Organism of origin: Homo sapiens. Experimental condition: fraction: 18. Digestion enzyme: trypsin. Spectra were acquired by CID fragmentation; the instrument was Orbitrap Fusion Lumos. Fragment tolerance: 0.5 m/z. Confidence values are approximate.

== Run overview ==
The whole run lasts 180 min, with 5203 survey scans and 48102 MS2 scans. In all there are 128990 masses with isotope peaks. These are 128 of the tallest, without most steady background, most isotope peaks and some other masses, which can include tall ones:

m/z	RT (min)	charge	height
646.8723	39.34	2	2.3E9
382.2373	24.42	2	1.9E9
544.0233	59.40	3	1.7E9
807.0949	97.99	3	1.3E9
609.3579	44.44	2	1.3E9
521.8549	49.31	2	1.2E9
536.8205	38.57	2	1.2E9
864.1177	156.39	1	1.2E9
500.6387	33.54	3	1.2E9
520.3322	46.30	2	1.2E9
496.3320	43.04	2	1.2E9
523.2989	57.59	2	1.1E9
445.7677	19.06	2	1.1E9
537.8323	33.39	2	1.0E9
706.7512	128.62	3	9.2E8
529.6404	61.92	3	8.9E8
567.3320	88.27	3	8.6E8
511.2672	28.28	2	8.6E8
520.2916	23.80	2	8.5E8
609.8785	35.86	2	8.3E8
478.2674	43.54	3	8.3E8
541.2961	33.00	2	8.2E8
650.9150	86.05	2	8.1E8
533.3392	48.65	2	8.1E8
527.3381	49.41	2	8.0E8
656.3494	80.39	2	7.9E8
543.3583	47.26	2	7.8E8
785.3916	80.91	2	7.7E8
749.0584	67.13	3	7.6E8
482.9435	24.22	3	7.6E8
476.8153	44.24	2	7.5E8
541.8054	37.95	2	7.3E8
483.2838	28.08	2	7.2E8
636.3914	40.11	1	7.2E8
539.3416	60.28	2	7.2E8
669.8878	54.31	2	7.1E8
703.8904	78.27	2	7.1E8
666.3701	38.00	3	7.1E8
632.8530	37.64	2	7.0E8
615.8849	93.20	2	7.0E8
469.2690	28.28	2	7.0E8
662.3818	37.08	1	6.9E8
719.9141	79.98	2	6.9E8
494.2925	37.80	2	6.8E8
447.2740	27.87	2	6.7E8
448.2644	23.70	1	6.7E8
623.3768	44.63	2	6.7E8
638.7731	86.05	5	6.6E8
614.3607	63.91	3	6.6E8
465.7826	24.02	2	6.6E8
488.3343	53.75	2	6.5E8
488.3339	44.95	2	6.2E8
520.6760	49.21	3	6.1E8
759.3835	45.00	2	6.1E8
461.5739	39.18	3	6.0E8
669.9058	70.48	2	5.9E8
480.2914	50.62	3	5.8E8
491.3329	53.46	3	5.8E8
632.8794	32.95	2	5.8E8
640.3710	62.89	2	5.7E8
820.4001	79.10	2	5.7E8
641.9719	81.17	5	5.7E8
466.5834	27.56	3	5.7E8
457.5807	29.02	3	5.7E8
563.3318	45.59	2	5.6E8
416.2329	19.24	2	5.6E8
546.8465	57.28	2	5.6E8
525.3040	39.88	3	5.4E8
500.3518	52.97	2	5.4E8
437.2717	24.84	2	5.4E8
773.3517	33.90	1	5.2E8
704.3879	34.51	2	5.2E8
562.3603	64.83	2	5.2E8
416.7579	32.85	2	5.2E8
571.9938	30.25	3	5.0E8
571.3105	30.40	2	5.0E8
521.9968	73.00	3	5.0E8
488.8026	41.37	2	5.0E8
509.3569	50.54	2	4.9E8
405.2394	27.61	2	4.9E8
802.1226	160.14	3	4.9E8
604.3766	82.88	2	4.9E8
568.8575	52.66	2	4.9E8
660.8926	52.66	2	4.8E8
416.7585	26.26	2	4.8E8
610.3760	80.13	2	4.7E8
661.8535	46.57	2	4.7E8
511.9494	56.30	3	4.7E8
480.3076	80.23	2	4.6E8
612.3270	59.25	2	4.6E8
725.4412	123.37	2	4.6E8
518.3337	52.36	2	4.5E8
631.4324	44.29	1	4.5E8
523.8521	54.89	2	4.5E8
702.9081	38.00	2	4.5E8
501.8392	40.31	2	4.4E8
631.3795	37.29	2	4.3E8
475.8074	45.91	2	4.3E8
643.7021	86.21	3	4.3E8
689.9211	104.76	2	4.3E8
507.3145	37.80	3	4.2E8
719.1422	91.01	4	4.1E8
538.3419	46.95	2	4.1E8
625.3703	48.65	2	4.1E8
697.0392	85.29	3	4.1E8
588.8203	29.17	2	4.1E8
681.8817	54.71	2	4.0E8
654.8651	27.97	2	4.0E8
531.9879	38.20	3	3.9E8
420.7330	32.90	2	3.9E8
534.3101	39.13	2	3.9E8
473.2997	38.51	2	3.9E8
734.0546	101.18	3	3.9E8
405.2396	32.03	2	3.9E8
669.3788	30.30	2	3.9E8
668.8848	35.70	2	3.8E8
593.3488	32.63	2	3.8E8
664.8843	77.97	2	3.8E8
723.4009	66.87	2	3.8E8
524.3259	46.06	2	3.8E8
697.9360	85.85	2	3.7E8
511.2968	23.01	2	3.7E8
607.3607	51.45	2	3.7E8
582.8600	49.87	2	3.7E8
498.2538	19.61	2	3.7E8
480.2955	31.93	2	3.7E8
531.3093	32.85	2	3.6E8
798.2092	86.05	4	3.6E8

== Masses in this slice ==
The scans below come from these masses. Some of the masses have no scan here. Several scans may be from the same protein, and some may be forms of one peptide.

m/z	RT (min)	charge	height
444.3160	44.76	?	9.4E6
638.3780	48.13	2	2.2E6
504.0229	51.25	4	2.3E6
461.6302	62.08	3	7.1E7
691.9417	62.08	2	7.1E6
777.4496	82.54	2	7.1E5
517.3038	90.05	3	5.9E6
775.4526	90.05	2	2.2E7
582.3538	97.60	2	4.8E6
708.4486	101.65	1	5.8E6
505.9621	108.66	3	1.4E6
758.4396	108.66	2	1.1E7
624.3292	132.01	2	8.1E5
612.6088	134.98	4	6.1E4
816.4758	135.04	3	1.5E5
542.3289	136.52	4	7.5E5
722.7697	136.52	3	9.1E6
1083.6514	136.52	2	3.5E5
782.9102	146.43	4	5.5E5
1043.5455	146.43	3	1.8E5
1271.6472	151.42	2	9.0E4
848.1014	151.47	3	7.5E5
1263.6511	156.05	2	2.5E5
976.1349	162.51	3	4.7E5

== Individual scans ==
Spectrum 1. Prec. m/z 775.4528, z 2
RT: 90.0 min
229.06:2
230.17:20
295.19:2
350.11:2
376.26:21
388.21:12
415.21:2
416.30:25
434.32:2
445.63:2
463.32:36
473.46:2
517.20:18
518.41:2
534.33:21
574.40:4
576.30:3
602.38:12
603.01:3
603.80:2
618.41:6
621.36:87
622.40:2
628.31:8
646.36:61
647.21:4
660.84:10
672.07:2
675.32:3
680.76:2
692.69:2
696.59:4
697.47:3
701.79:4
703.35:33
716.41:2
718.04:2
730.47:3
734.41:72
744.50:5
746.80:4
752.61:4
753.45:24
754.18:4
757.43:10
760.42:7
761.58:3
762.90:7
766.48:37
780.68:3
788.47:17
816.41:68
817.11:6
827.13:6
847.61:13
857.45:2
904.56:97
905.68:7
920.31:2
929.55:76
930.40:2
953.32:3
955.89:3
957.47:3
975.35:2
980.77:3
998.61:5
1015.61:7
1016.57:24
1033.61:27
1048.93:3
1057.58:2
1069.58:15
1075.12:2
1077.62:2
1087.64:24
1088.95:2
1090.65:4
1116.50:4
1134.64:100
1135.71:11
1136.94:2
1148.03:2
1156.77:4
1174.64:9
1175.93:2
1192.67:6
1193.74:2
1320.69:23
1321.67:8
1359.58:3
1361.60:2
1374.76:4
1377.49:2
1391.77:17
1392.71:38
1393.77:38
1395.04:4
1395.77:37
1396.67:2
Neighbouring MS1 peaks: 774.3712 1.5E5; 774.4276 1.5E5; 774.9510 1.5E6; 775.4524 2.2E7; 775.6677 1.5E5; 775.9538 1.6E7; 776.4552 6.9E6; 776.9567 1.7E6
Peak annotations: y1 +K(+229.16) (376.26); y2 +S (463.32); y3 +A (534.33); y4 +S (621.36); y5 +I (734.41); y6 +L (847.61); y7 +G (904.56); y8 +E (1033.61); y9 +T (1134.64); b1 +(+229.16)-W (416.30); b2 +T (517.20); b3 +E (646.36); b4 +G (703.35); b5 +L (816.41); b6 +I (929.55); b7 +S (1016.57); b8 +A (1087.64); b9 +S (1174.64); y5-18 (716.41); y8-18 (1015.61); b3-18 (628.31); b7-18 (998.61); b8-18 (1069.58); a1 (388.21); a3 (618.41); a4 (675.32); a5 (788.47); precursor-18^2 (766.48); y4+i (622.40); b3+i (647.21); y7+i (905.68); b6+i (930.40); y9+i (1135.71)
Candidate peptides: {"(+229.16)-WTEGLISASK(+229.16)": "99%"}

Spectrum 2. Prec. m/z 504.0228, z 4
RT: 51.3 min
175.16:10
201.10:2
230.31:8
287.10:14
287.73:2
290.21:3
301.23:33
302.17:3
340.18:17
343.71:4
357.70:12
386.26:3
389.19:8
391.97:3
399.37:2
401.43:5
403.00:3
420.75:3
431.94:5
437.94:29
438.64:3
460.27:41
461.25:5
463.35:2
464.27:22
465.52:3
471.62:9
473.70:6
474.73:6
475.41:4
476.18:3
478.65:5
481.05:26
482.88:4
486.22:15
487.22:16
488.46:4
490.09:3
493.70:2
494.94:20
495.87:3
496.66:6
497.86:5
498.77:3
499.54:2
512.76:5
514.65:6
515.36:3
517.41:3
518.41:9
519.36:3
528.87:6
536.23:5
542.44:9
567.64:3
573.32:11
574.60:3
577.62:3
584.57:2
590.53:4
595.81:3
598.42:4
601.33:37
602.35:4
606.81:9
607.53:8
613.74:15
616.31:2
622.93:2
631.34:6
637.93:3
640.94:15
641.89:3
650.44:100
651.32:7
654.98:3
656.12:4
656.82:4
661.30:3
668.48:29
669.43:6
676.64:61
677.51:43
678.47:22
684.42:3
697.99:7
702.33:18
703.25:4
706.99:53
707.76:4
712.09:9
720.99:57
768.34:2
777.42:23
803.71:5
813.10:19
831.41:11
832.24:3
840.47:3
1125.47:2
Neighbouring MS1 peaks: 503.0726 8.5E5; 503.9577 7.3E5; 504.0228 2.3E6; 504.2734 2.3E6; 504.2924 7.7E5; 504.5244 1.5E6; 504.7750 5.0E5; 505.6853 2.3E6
Peak annotations: y1 +R (175.16); y2 +D (290.21); y3 +V (389.19); y4 +A (460.27); y5 +I (573.32); y5^2 (287.10); y6 +E (702.33); y11^2 (606.81); y12^2 +S (650.44); y13^2 +L (706.99); y13^3 (471.62); b2 +(+229.16)-YA (464.27); b3 +H (601.33); b3^2 (301.23); b4^2 +L (357.70); b10^3 (437.94); b11^2 +E (720.99); b11^3 (481.05); b12^2 +I (777.42); b13^2 +A (813.10); b13^3 (542.44); b15^3 +VD (613.74); b11-18^2 (712.09); y4+i (461.25); b3+i (602.35); y6+i (703.25)
Candidate peptides: {"(+229.16)-YAHLSARPADEIAVDR": "99%"}

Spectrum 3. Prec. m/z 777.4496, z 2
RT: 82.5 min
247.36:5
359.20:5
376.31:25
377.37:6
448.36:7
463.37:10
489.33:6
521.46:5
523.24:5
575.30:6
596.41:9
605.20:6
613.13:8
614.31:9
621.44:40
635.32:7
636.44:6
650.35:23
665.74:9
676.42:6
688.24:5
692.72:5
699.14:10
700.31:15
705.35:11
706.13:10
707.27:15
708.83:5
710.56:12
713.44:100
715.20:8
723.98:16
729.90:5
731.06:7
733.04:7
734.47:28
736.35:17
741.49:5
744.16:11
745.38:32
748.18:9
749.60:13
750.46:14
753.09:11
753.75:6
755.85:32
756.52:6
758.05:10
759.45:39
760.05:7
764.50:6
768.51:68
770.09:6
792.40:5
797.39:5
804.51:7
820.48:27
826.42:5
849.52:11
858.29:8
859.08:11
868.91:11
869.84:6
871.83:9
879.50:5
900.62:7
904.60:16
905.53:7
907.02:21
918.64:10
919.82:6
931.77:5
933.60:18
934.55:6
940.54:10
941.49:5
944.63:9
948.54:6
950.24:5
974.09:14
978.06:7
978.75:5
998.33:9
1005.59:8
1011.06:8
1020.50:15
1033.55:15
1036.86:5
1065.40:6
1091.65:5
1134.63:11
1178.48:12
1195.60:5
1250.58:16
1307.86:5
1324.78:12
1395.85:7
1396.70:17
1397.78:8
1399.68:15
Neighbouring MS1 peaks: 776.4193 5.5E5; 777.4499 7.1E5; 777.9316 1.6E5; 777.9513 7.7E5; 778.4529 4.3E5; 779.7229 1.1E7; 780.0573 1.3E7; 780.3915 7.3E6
Compared with scan 1, the neutral mass is about 3.99 Da heavier. Recurring here: scan 1's y1, y2, y4, y5, y7, y8 and y9. Moved by the same mass: that scan's b3 to 650.35, b4 to 707.27, b5 to 820.48, b6 to 933.60, b7 to 1020.50.
Peak annotations: y1 +K(+229.16) (376.31); y2 +S (463.37); y4 +SA (621.44); y5 +I (734.47); y7 +GL (904.60); y8 +E (1033.55); y9 +T (1134.63); b3 +(+229.16)-W(+3.99)TE (650.35); b4 +G (707.27); b5 +L (820.48); b6 +I (933.60); b7 +S (1020.50); b8 +A (1091.65); precursor-18^2 (768.51); y1+i (377.37); b6+i (934.55)
Candidate peptides: {"(+229.16)-W(+3.99)TEGLISASK(+229.16)": "90%"}

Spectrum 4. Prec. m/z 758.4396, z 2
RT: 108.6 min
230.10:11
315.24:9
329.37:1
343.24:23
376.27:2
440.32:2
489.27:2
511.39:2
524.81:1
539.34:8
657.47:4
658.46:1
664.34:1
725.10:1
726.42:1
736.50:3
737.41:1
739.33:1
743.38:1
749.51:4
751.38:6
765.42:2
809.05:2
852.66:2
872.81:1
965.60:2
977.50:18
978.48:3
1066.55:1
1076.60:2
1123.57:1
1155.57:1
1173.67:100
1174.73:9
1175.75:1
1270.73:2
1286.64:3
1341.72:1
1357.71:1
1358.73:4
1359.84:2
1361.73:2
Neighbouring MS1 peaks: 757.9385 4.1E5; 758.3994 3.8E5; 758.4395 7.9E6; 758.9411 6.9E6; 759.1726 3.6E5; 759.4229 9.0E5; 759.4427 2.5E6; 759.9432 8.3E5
Peak annotations: y7 (751.38); y9 +PE (977.50); y10 +V (1076.60); y11 +P (1173.67); b1 +(+229.16)-L (343.24); b2 +P (440.32); b3 +V (539.34); b5 +PE (765.42); b7 +SI (965.60); b10 +TGF (1270.73); b11 +A (1341.72); a1 (315.24); a3 (511.39); precursor-18^2 (749.51); y9+i (978.48); y11+i (1174.73)
Candidate peptides: {"(+229.16)-LPVPESITGFAR": "99%"}

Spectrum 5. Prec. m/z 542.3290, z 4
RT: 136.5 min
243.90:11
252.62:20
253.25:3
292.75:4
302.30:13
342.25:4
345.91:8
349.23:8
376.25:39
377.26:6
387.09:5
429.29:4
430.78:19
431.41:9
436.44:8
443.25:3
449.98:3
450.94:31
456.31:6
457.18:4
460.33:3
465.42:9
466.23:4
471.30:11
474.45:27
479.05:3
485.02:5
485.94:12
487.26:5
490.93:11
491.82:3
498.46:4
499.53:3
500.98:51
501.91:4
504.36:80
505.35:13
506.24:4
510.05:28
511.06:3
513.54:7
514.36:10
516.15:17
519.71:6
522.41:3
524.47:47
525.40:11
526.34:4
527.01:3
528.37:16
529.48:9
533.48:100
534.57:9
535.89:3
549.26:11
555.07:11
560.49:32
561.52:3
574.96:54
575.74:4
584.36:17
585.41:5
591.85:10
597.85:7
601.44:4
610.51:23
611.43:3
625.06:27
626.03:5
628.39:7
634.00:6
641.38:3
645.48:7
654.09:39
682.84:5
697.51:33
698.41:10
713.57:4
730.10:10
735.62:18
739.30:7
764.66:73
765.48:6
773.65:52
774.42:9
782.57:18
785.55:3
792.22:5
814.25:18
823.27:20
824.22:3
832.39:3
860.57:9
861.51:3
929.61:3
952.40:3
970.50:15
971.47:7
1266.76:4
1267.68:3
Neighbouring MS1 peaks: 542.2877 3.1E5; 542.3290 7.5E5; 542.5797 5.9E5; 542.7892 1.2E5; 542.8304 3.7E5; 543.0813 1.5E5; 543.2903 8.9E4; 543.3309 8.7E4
Peak annotations: y1 +K(+229.16) (376.25); y2 +Q (504.36); y2^2 (252.62); y3^2 +V (302.30); y6^2 +PLS (450.94); y7^2 +F (524.47); y8^2 +T (574.96); y9^2 +A (610.51); y10^2 +S (654.09); y11^2 +Y (735.62); b2 +(+229.16)-QI (471.30); b3 +L (584.36); b4 +L (697.51); b5 +Y (860.57); b6^2 +S (474.45); b7^2 +A (510.05); b8^2 +T (560.49); b9 +F (1266.76); b9^2 (634.00); b12^2 +PLS (782.57); y5-18 (785.55); b6-18 (929.61); b7-18^2 (500.98); b9-18^2 (625.06); b11-18^2 (730.10); b12-18^2 (773.65); b13-18^2 (823.27); a2 (443.25); y1+i (377.26); y2+i (505.35); b4+i (698.41); b5+i (861.51); b9+i (1267.68)
Candidate peptides: {"(+229.16)-QILLYSATFPLSVQK(+229.16)": "99%"}

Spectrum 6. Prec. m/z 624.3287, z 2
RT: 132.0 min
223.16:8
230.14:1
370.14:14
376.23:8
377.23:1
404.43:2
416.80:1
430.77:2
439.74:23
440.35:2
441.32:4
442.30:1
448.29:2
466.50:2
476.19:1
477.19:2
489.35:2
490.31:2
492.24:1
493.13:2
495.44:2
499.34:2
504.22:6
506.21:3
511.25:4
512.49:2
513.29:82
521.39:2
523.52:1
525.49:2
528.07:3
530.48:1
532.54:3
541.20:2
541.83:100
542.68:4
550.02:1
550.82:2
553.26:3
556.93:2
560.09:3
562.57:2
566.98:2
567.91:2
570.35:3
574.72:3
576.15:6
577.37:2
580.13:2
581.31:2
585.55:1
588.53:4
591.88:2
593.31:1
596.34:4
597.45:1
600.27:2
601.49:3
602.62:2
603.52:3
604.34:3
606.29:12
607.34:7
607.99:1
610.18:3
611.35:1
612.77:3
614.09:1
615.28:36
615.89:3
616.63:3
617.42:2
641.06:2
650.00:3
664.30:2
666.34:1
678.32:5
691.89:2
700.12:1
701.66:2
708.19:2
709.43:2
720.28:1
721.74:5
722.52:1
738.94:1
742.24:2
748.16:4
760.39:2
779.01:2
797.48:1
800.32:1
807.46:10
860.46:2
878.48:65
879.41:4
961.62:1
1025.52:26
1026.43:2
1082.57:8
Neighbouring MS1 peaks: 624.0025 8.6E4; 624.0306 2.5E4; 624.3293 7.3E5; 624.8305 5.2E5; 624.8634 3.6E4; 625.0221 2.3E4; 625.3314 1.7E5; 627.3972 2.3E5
Peak annotations: y2 +GF (223.16); y3 +F (370.14); y4 +A (441.32); y5 +E (570.35); b2 +(+229.16)-YL (506.21); b3 +T (607.34); b4 +A (678.32); b5 +E (807.46); b6 +A (878.48); b7 +F (1025.52); b8 +G (1082.57); b6-18 (860.46); precursor-18^2 (615.28); y4+i (442.30); b6+i (879.41); b7+i (1026.43)
Candidate peptides: {"(+229.16)-YLTAEAFGF": "99%"}

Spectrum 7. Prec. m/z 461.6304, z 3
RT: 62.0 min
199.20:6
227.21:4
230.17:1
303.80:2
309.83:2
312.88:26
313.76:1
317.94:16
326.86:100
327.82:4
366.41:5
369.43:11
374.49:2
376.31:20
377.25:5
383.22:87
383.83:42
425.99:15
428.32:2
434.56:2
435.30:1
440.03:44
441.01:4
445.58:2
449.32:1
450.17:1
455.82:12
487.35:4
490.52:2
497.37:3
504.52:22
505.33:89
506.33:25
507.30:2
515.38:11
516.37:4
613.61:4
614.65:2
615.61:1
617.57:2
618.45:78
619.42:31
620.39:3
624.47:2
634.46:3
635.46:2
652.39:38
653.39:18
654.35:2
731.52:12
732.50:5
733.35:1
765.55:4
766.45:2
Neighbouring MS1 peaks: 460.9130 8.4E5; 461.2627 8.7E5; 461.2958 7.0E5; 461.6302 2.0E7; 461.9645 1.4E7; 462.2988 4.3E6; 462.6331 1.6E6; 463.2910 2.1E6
Peak annotations: y1 +K(+229.16) (376.31); y2 +E (505.33); y3 +I (618.45); y4 +L (731.52); y4^2 (366.41); b2 +(+229.16)-VV (428.32); b3 +S (515.38); b4 +H (652.39); b4^2 (326.86); b5 +L (765.55); b5^2 (383.22); b6^2 +I (440.03); b7^2 +E (504.52); y5-18^2 (425.99); b3-18 (497.37); b4-18 (634.46); b4-18^2 (317.94); precursor-18^3 (455.82); y1+i (377.25); y2+i (506.33); b3+i (516.37); y3+i (619.42); b4+i (653.39); y4+i (732.50); b5+i (766.45)
Candidate peptides: {"(+229.16)-VVSHLIEK(+229.16)": "99%"}

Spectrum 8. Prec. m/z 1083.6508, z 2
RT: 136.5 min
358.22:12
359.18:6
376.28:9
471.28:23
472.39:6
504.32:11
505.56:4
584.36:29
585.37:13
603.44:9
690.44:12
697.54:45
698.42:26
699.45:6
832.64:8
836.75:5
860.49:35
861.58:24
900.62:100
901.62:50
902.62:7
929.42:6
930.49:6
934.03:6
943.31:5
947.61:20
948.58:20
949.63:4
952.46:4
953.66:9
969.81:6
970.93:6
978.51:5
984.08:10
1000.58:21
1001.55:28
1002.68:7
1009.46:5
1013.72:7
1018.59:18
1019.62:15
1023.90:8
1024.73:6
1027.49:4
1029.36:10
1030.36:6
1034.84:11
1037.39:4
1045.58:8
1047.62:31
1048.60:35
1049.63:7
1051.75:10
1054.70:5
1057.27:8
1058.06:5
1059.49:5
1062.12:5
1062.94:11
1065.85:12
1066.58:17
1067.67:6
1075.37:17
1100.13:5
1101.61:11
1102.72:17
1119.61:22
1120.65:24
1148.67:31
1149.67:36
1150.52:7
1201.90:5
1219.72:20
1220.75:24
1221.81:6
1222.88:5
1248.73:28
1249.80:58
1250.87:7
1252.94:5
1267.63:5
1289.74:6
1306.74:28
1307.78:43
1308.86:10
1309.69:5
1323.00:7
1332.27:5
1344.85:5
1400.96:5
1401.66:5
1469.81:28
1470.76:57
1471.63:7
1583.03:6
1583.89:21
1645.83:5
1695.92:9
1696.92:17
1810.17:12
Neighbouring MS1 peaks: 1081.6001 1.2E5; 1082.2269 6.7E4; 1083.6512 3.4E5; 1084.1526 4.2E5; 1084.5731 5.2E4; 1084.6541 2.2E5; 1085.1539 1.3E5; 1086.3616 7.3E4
Same neutral mass as scan 5, at another charge and at about the same time. Recurring here: that scan's b2, b3, b4, b5, y1 and y2.
Peak annotations: y1 +K(+229.16) (376.28); y2 +Q (504.32); y3 +V (603.44); y4 +S (690.44); y6 +PL (900.62); y7 +F (1047.62); y8 +T (1148.67); y9 +A (1219.72); y10 +S (1306.74); y11 +Y (1469.81); y12 +L (1583.03); y13 +L (1695.92); b1 +(+229.16)-Q (358.22); b2 +I (471.28); b3 +L (584.36); b4 +L (697.54); b5 +Y (860.49); b6 +S (947.61); b7 +A (1018.59); b8 +T (1119.61); y10-17 (1289.74); b6-18 (929.42); b7-18 (1000.58); b7-17 (1001.55); b8-18 (1101.61); b9-18 (1248.73); b13-17 (1645.83); a5 (832.64); b2+i (472.39); b4+i (698.42); b5+i (861.58); y6+i (901.62); b7-17+i (1002.68); b7+i (1019.62)
Candidate peptides: {"(+229.16)-QILLYSATFPLSVQK(+229.16)": "99%"}

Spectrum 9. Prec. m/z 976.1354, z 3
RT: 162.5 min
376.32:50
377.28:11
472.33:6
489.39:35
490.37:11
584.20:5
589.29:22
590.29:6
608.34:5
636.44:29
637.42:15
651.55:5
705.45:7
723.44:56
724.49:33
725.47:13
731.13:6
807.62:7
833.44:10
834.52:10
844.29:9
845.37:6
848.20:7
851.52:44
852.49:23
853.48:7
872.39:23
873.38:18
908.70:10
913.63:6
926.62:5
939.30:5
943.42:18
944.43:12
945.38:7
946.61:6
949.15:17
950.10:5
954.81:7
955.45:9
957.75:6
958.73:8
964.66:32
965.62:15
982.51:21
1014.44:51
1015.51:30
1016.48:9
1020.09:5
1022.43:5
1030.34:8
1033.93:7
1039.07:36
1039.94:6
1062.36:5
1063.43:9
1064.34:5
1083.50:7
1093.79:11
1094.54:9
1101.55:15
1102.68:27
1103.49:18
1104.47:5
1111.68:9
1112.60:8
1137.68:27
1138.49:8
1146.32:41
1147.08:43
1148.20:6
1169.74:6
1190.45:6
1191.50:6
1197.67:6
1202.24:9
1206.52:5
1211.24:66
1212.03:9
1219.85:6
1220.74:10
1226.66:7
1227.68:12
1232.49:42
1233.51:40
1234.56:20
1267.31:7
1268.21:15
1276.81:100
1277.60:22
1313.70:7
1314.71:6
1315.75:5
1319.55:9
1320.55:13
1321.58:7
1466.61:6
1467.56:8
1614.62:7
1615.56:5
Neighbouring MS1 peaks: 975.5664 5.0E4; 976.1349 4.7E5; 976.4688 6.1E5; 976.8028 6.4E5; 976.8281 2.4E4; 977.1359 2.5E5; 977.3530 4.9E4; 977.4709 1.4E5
Peak annotations: y1 +K(+229.16) (376.32); y2 +L (489.39); y3 +F (636.44); y4 +S (723.44); y5 +Q (851.52); y6 +L (964.66); y7 +F (1111.68); y8 +D (1226.66); y9 +S (1313.70); y13^2 (913.63); y19^2 (1169.74); b3 +(+229.16)-EDD (589.29); b6 +PGE (872.39); b7 +A (943.42); b8 +A (1014.44); b9 +S (1101.55); b10 +M (1232.49); b11 +S (1319.55); b12 +M(+15.99) (1466.61); b15^2 +FSD (908.70); b18^2 +FLQ (1102.68); b19^2 +S (1146.32); y4-18 (705.45); y5-18 (833.44); y5-17 (834.52); y1+i (377.28); y2+i (490.37); b3+i (590.29); y3+i (637.42); y4+i (724.49); y5+i (852.49); b7+i (944.43); y6+i (965.62); b8+i (1015.51); b10+i (1233.51); y9+i (1314.71)
Candidate peptides: {"(+229.16)-EDDPGEAASMSM(+15.99)FSDFLQSFLK(+229.16)": "90%", "(+229.16)-EDDPGEAASM(+15.99)SMFSDFLQSFLK(+229.16)": "10%"}
The doubt is over which residue is modified.

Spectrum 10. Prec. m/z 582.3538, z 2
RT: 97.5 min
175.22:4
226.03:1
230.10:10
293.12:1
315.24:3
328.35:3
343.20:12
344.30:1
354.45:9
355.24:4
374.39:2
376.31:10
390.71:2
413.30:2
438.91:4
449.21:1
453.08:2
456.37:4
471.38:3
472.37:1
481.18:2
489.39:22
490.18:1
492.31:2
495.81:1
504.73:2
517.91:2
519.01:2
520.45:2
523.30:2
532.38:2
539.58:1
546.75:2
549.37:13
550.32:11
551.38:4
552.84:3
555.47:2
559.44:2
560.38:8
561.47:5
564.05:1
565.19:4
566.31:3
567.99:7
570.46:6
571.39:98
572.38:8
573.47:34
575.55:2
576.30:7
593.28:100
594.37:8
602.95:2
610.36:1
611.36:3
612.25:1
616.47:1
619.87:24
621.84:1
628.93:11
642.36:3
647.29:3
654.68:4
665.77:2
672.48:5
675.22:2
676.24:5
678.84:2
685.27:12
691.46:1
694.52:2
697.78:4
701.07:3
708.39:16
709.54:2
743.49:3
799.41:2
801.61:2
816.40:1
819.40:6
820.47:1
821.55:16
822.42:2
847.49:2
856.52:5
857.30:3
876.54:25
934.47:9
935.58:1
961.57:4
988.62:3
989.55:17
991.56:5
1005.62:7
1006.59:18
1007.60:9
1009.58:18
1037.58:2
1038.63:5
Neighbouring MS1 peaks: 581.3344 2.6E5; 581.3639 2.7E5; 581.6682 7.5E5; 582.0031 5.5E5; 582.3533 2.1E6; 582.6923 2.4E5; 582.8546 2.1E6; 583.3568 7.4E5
Peak annotations: y1 +R (175.22); y5 (593.28); y6 +D (708.39); y7 +I (821.55); b1 +(+229.16)-L (343.20); b2 +I (456.37); b3 +D (571.39); b4 +T (672.48); b5 +F (819.40); b6 +G (876.54); b7 +I (989.55); y5-17 (576.30); a1 (315.24); precursor-18^2 (573.47); b3+i (572.38); y5+i (594.37); y6+i (709.54); b5+i (820.47); y7+i (822.42)
Candidate peptides: {"(+229.16)-LIDTFGIR": "99%"}

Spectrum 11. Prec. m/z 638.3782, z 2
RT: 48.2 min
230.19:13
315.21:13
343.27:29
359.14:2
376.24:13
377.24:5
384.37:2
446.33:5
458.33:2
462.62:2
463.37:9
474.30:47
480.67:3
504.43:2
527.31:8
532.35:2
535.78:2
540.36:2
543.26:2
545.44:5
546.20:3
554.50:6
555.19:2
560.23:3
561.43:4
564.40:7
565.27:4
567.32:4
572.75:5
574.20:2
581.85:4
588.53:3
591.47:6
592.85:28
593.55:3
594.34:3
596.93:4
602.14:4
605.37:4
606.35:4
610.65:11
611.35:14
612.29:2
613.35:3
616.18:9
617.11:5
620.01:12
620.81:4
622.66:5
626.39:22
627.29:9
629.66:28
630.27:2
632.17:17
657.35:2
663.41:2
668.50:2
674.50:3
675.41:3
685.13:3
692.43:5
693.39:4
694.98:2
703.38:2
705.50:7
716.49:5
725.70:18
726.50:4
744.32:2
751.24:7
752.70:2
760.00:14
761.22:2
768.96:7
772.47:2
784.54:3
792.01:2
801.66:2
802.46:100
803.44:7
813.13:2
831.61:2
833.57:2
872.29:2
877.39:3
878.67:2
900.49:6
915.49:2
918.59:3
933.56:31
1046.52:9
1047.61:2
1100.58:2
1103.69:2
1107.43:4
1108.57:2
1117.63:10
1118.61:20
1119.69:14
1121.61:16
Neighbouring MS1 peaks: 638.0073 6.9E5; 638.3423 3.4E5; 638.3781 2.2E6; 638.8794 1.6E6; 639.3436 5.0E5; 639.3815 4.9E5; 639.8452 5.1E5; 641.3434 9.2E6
Peak annotations: y1 +K(+229.16) (376.24); y2 +Q (504.43); y3 +S (591.47); y4 +N (705.50); y5 +P (802.46); y6 +M (933.56); b1 +(+229.16)-L (343.27); b2 +M (474.30); b5 +PNS (772.47); b6 +Q (900.49); y5-18 (784.54); y6-18 (915.49); a1 (315.21); a2 (446.33); a3 (543.26); precursor-18^2 (629.66); y5+i (803.44)
Candidate peptides: {"(+229.16)-LMPNSQK(+229.16)": "98%"}

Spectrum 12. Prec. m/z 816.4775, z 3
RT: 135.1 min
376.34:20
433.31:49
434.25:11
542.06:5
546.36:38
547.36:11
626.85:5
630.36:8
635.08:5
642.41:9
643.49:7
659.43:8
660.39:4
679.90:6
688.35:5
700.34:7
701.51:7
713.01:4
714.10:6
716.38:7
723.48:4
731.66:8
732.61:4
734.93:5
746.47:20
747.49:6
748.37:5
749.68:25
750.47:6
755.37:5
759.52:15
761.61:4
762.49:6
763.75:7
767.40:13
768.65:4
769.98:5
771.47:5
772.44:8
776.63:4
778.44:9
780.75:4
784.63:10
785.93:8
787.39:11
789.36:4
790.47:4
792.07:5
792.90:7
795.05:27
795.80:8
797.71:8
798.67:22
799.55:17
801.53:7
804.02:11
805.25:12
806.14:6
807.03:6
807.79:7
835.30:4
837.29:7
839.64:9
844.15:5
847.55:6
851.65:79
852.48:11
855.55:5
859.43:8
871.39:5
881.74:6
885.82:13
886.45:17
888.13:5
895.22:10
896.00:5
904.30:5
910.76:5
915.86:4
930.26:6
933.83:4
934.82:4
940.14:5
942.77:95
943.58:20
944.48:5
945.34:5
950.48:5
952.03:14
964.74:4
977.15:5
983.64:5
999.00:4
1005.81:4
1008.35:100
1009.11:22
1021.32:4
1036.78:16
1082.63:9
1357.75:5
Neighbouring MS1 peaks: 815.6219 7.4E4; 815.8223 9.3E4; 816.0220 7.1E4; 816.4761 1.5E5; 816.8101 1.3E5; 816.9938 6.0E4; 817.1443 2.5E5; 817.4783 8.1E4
Peak annotations: y1 +K(+229.16) (376.34); y2 +G (433.31); y3 +L (546.36); y4 +I (659.43); y5 +S (746.47); b4 (642.41); b6 +GV (798.67); b7 +G (855.55); b8 +Q (983.64); b9 +V (1082.63); b12 +GM(+15.99)A (1357.75); b13^2 +C(+57.02) (759.52); b14^2 +A (795.05); b15^2 +I (851.65); b16^2 +S (895.22); b18^2 +IL (1008.35); b19^2 +G (1036.78); b17-18^2 (942.77); y2+i (434.25); y3+i (547.36); y4+i (660.39); y5+i (747.49)
Candidate peptides: {"(+229.16)-ITVVGVGQVGM(+15.99)AC(+57.02)AISILGK(+229.16)": "99%"}

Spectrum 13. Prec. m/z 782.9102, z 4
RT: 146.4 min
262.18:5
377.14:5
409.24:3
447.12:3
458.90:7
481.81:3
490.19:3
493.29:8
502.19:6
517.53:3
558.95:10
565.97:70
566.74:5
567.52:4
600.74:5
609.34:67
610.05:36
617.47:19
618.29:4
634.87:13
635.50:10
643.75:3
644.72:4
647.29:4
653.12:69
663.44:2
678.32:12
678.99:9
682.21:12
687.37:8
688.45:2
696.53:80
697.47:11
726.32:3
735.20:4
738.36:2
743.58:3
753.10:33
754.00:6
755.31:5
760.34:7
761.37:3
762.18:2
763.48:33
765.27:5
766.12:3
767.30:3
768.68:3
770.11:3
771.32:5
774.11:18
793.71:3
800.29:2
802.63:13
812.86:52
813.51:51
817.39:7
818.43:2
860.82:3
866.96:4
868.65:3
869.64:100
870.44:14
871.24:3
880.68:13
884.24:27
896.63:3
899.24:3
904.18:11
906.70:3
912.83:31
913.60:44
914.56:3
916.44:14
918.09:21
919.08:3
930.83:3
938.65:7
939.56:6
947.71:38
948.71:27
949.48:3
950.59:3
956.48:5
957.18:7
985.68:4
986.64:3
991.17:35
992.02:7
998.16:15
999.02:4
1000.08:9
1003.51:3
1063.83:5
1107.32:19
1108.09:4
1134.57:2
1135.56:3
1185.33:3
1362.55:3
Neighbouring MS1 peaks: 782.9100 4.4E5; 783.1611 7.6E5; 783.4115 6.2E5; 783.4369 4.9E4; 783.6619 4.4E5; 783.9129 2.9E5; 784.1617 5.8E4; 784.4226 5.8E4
Peak annotations: y2 +SR (262.18); y3 +D (377.14); y4 +L (490.19); y8^2 (565.97); y9^2 +S (609.34); y10^2 +S (653.12); y11^2 +S (696.53); y12^2 +L (753.10); y13^2 +V (802.63); y14^2 +Y (884.24); y16^2 +VE (998.16); y18^2 +SM (1107.32); y20^2 +GV (1185.33); b5 (647.29); b6 +L (760.34); b7 +G (817.39); b8 +V (916.44); b9 +S (1003.51); b10 +M (1134.57); b11^2 +V (617.47); b12 +E (1362.55); b13^2 +Y (763.48); b14^2 +V (812.86); b15^2 +L (869.64); b16^2 +S (912.83); b18^2 +SS (1000.08); b16-18^2 (904.18); b17-18^2 (947.71); b18-18^2 (991.17); b6+i (761.37); b7+i (818.43)
Candidate peptides: {"(+229.16)-SESGGLGVSMVEYVLSSSPADK(+229.16)LDSR": "99%"}

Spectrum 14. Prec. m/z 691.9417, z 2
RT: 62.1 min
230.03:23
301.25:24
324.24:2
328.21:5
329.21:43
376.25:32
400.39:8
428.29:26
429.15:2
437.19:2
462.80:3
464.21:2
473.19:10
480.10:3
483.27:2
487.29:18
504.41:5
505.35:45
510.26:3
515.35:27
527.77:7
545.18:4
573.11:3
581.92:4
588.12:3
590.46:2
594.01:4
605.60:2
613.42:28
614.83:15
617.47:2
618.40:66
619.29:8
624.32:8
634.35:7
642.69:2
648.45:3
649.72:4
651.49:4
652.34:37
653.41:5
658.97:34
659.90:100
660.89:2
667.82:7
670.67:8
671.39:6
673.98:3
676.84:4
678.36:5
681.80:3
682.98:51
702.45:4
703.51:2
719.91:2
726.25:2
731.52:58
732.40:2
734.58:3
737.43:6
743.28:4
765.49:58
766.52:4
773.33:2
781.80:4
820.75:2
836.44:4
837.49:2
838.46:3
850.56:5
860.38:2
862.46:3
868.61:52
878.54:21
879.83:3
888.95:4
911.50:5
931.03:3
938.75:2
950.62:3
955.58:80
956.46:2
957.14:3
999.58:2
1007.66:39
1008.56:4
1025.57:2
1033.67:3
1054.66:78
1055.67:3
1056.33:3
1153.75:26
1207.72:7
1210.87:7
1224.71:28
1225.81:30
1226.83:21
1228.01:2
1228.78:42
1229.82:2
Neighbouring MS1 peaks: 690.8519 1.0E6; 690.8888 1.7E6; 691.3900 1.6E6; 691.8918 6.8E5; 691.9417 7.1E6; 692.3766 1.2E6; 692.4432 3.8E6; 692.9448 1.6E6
Same neutral mass as scan 7, at another charge and at about the same time. The peaks in common include scan 7's b2, b3, b4, b5, y1, y2, y3 and y4.
Peak annotations: y1 +K(+229.16) (376.25); y2 +E (505.35); y3 +I (618.40); y4 +L (731.52); y5 +H (868.61); y6 +S (955.58); y7 +V (1054.66); b1 +(+229.16)-V (329.21); b2 +V (428.29); b3 +S (515.35); b4 +H (652.34); b5 +L (765.49); b6 +I (878.54); b7 +E (1007.66); b4-18 (634.35); a1 (301.25); a2 (400.39); a3 or y2-18 (487.29); precursor-18^2 (682.98); b2+i (429.15); y3+i (619.29); b4+i (653.41); y4+i (732.40); b5+i (766.52); y6+i (956.46); b7+i (1008.56); y7+i (1055.67)
Candidate peptides: {"(+229.16)-VVSHLIEK(+229.16)": "99%"}

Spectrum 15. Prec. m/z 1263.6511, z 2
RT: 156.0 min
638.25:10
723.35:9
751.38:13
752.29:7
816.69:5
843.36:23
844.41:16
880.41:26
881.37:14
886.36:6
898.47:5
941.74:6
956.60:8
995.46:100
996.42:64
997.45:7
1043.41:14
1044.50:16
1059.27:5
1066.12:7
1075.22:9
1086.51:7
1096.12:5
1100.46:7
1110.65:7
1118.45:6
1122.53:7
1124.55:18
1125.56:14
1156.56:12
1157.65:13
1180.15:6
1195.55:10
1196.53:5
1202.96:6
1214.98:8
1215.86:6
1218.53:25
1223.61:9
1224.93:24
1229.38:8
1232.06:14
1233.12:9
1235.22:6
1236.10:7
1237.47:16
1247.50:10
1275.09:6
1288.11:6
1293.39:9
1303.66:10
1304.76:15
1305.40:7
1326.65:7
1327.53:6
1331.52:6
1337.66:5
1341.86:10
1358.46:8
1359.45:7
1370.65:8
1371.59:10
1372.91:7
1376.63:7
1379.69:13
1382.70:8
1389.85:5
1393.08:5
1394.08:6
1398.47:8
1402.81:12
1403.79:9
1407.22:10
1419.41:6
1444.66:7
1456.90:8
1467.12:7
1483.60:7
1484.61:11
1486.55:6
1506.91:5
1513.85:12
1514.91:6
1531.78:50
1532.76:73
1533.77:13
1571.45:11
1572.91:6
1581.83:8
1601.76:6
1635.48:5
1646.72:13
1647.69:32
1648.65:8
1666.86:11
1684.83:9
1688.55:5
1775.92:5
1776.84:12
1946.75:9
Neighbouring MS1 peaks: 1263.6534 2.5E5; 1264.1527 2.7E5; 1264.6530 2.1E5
Peak annotations: y7 (843.36); y8 +L (956.60); y9 +S (1043.41); y10 +L (1156.56); y11 +F (1303.66); y12 +V (1402.81); y13 +E (1531.78); y14 +N(+0.98) (1646.72); y15 +E (1775.92); b4 (638.25); b5 +I (751.38); b6 +E (880.41); b7 +N(+0.98) (995.46); b8 +E (1124.55); b9 +V (1223.61); b10 +F (1370.65); b11 +L (1483.60); y13-18 (1513.85); b13-17 (1666.86); a5 (723.35); a9 (1195.55); b5+i (752.29); y7+i (844.41); b6+i (881.37); b7+i (996.42); b8+i (1125.56); y12+i (1403.79); y13-18+i (1514.91)
Candidate peptides: {"(+229.16)-GMYGIEN(+0.98)EVFLSLPC(+57.02)ILNAR": "99%"}

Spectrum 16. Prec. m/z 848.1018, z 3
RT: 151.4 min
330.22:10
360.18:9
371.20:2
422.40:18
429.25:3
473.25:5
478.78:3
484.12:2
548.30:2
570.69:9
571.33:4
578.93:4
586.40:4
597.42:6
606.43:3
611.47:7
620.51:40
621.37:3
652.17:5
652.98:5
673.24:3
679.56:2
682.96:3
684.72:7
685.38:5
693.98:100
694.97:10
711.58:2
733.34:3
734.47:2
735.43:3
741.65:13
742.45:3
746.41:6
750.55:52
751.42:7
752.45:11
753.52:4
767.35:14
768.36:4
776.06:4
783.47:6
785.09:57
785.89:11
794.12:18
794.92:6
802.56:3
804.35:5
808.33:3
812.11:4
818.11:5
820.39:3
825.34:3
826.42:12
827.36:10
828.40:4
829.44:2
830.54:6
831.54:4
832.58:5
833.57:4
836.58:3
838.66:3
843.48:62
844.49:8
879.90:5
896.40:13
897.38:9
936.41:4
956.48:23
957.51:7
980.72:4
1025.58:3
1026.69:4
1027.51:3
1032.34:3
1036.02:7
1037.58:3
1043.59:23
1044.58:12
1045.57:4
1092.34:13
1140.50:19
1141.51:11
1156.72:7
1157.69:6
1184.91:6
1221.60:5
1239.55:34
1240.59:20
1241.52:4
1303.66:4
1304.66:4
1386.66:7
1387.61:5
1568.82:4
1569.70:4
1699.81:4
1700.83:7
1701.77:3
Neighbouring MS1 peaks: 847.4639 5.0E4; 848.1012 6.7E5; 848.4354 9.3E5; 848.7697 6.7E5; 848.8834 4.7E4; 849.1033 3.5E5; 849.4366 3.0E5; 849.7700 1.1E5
Compared with scan 15, the neutral mass is about 16.00 Da heavier. Shared peaks include that scan's y7, y8, y9, y10 and y11. Shifted by that mass: that scan's b5 to 767.35, b6 to 896.40, b8 to 1140.50, b9 to 1239.55, b10 to 1386.66.
Peak annotations: y3 +NAR (360.18); y4 +L (473.25); y5 +I (586.40); y6 +C(+57.02) (746.41); y7 +P (843.48); y7^2 (422.40); y8 +L (956.48); y8^2 (478.78); y9 +S (1043.59); y10 +L (1156.72); y10^2 (578.93); y11 +F (1303.66); b5 (767.35); b6 +E (896.40); b8 +N(+0.98)E (1140.50); b9 +V (1239.55); b9^2 (620.51); b10 +F (1386.66); b10^2 (693.98); b11^2 +L (750.55); b12^2 +S (794.12); b13 +L (1699.81); b17^2 (1092.34); y7-17 (826.42); y9-18 (1025.58); b9-18 (1221.60); b12-17 (1569.70); b12-18^2 (785.09); b5+i (768.36); y7+i (844.49); b6+i (897.38); y8+i (957.51); y9+i (1044.58); b8+i (1141.51); y10+i (1157.69); b9+i (1240.59); y11+i (1304.66); b10+i (1387.61)
Candidate peptides: {"(+229.16)-GM(+15.99)YGIEN(+0.98)EVFLSLPC(+57.02)ILNAR": "90%"}

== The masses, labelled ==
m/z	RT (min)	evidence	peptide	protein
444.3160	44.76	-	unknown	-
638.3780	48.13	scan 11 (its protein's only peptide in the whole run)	(+229.16)-LMPNSQK(+229.16)	CDCA2 (rests on one peptide)
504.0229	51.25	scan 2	(+229.16)-YAHLSARPADEIAVDR	FSCN1
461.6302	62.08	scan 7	(+229.16)-VVSHLIEK(+229.16)	PKP3
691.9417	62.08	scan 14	(+229.16)-VVSHLIEK(+229.16)	PKP3
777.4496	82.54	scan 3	(+229.16)-W(+3.99)TEGLISASK(+229.16)	HIP1 (or a close relative)
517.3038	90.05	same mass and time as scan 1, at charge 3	(+229.16)-WTEGLISASK(+229.16)	HIP1 (or a close relative)
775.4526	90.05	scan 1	(+229.16)-WTEGLISASK(+229.16)	HIP1 (or a close relative)
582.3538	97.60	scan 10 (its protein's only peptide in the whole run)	(+229.16)-LIDTFGIR	FZD6 (rests on one peptide)
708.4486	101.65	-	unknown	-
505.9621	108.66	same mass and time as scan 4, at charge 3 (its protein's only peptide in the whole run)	(+229.16)-LPVPESITGFAR	CISD2 (rests on one peptide)
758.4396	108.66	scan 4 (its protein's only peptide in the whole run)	(+229.16)-LPVPESITGFAR	CISD2 (rests on one peptide)
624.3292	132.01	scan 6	(+229.16)-YLTAEAFGF	FSCN1
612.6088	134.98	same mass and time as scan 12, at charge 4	(+229.16)-ITVVGVGQVGM(+15.99)AC(+57.02)AISILGK(+229.16)	LDHB
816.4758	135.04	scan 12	(+229.16)-ITVVGVGQVGM(+15.99)AC(+57.02)AISILGK(+229.16)	LDHB
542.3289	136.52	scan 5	(+229.16)-QILLYSATFPLSVQK(+229.16)	DDX6
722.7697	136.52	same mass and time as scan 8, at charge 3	(+229.16)-QILLYSATFPLSVQK(+229.16)	DDX6
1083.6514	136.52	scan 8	(+229.16)-QILLYSATFPLSVQK(+229.16)	DDX6
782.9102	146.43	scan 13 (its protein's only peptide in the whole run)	(+229.16)-SESGGLGVSMVEYVLSSSPADK(+229.16)LDSR	PUM2 (rests on one peptide)
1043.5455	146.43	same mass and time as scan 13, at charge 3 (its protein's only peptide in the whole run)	(+229.16)-SESGGLGVSMVEYVLSSSPADK(+229.16)LDSR	PUM2 (rests on one peptide)
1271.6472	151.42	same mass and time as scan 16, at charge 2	(+229.16)-GM(+15.99)YGIEN(+0.98)EVFLSLPC(+57.02)ILNAR	LDHB
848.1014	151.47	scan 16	(+229.16)-GM(+15.99)YGIEN(+0.98)EVFLSLPC(+57.02)ILNAR	LDHB
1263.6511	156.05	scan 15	(+229.16)-GMYGIEN(+0.98)EVFLSLPC(+57.02)ILNAR	LDHB
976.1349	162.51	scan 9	(+229.16)-EDDPGEAASMSM(+15.99)FSDFLQSFLK(+229.16) (site uncertain)	NUP107

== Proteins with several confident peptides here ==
- Scans 2 and 6: 2 peptides of Fascin (FSCN1, Q16658). These scans cover residues 23-31 and 152-167 of its 493 residues.
- Scans 12, 15 and 16: 2 peptides of L-lactate dehydrogenase B chain (LDHB, P07195). These scans cover residues 24-43 and 280-299 of its 334 residues.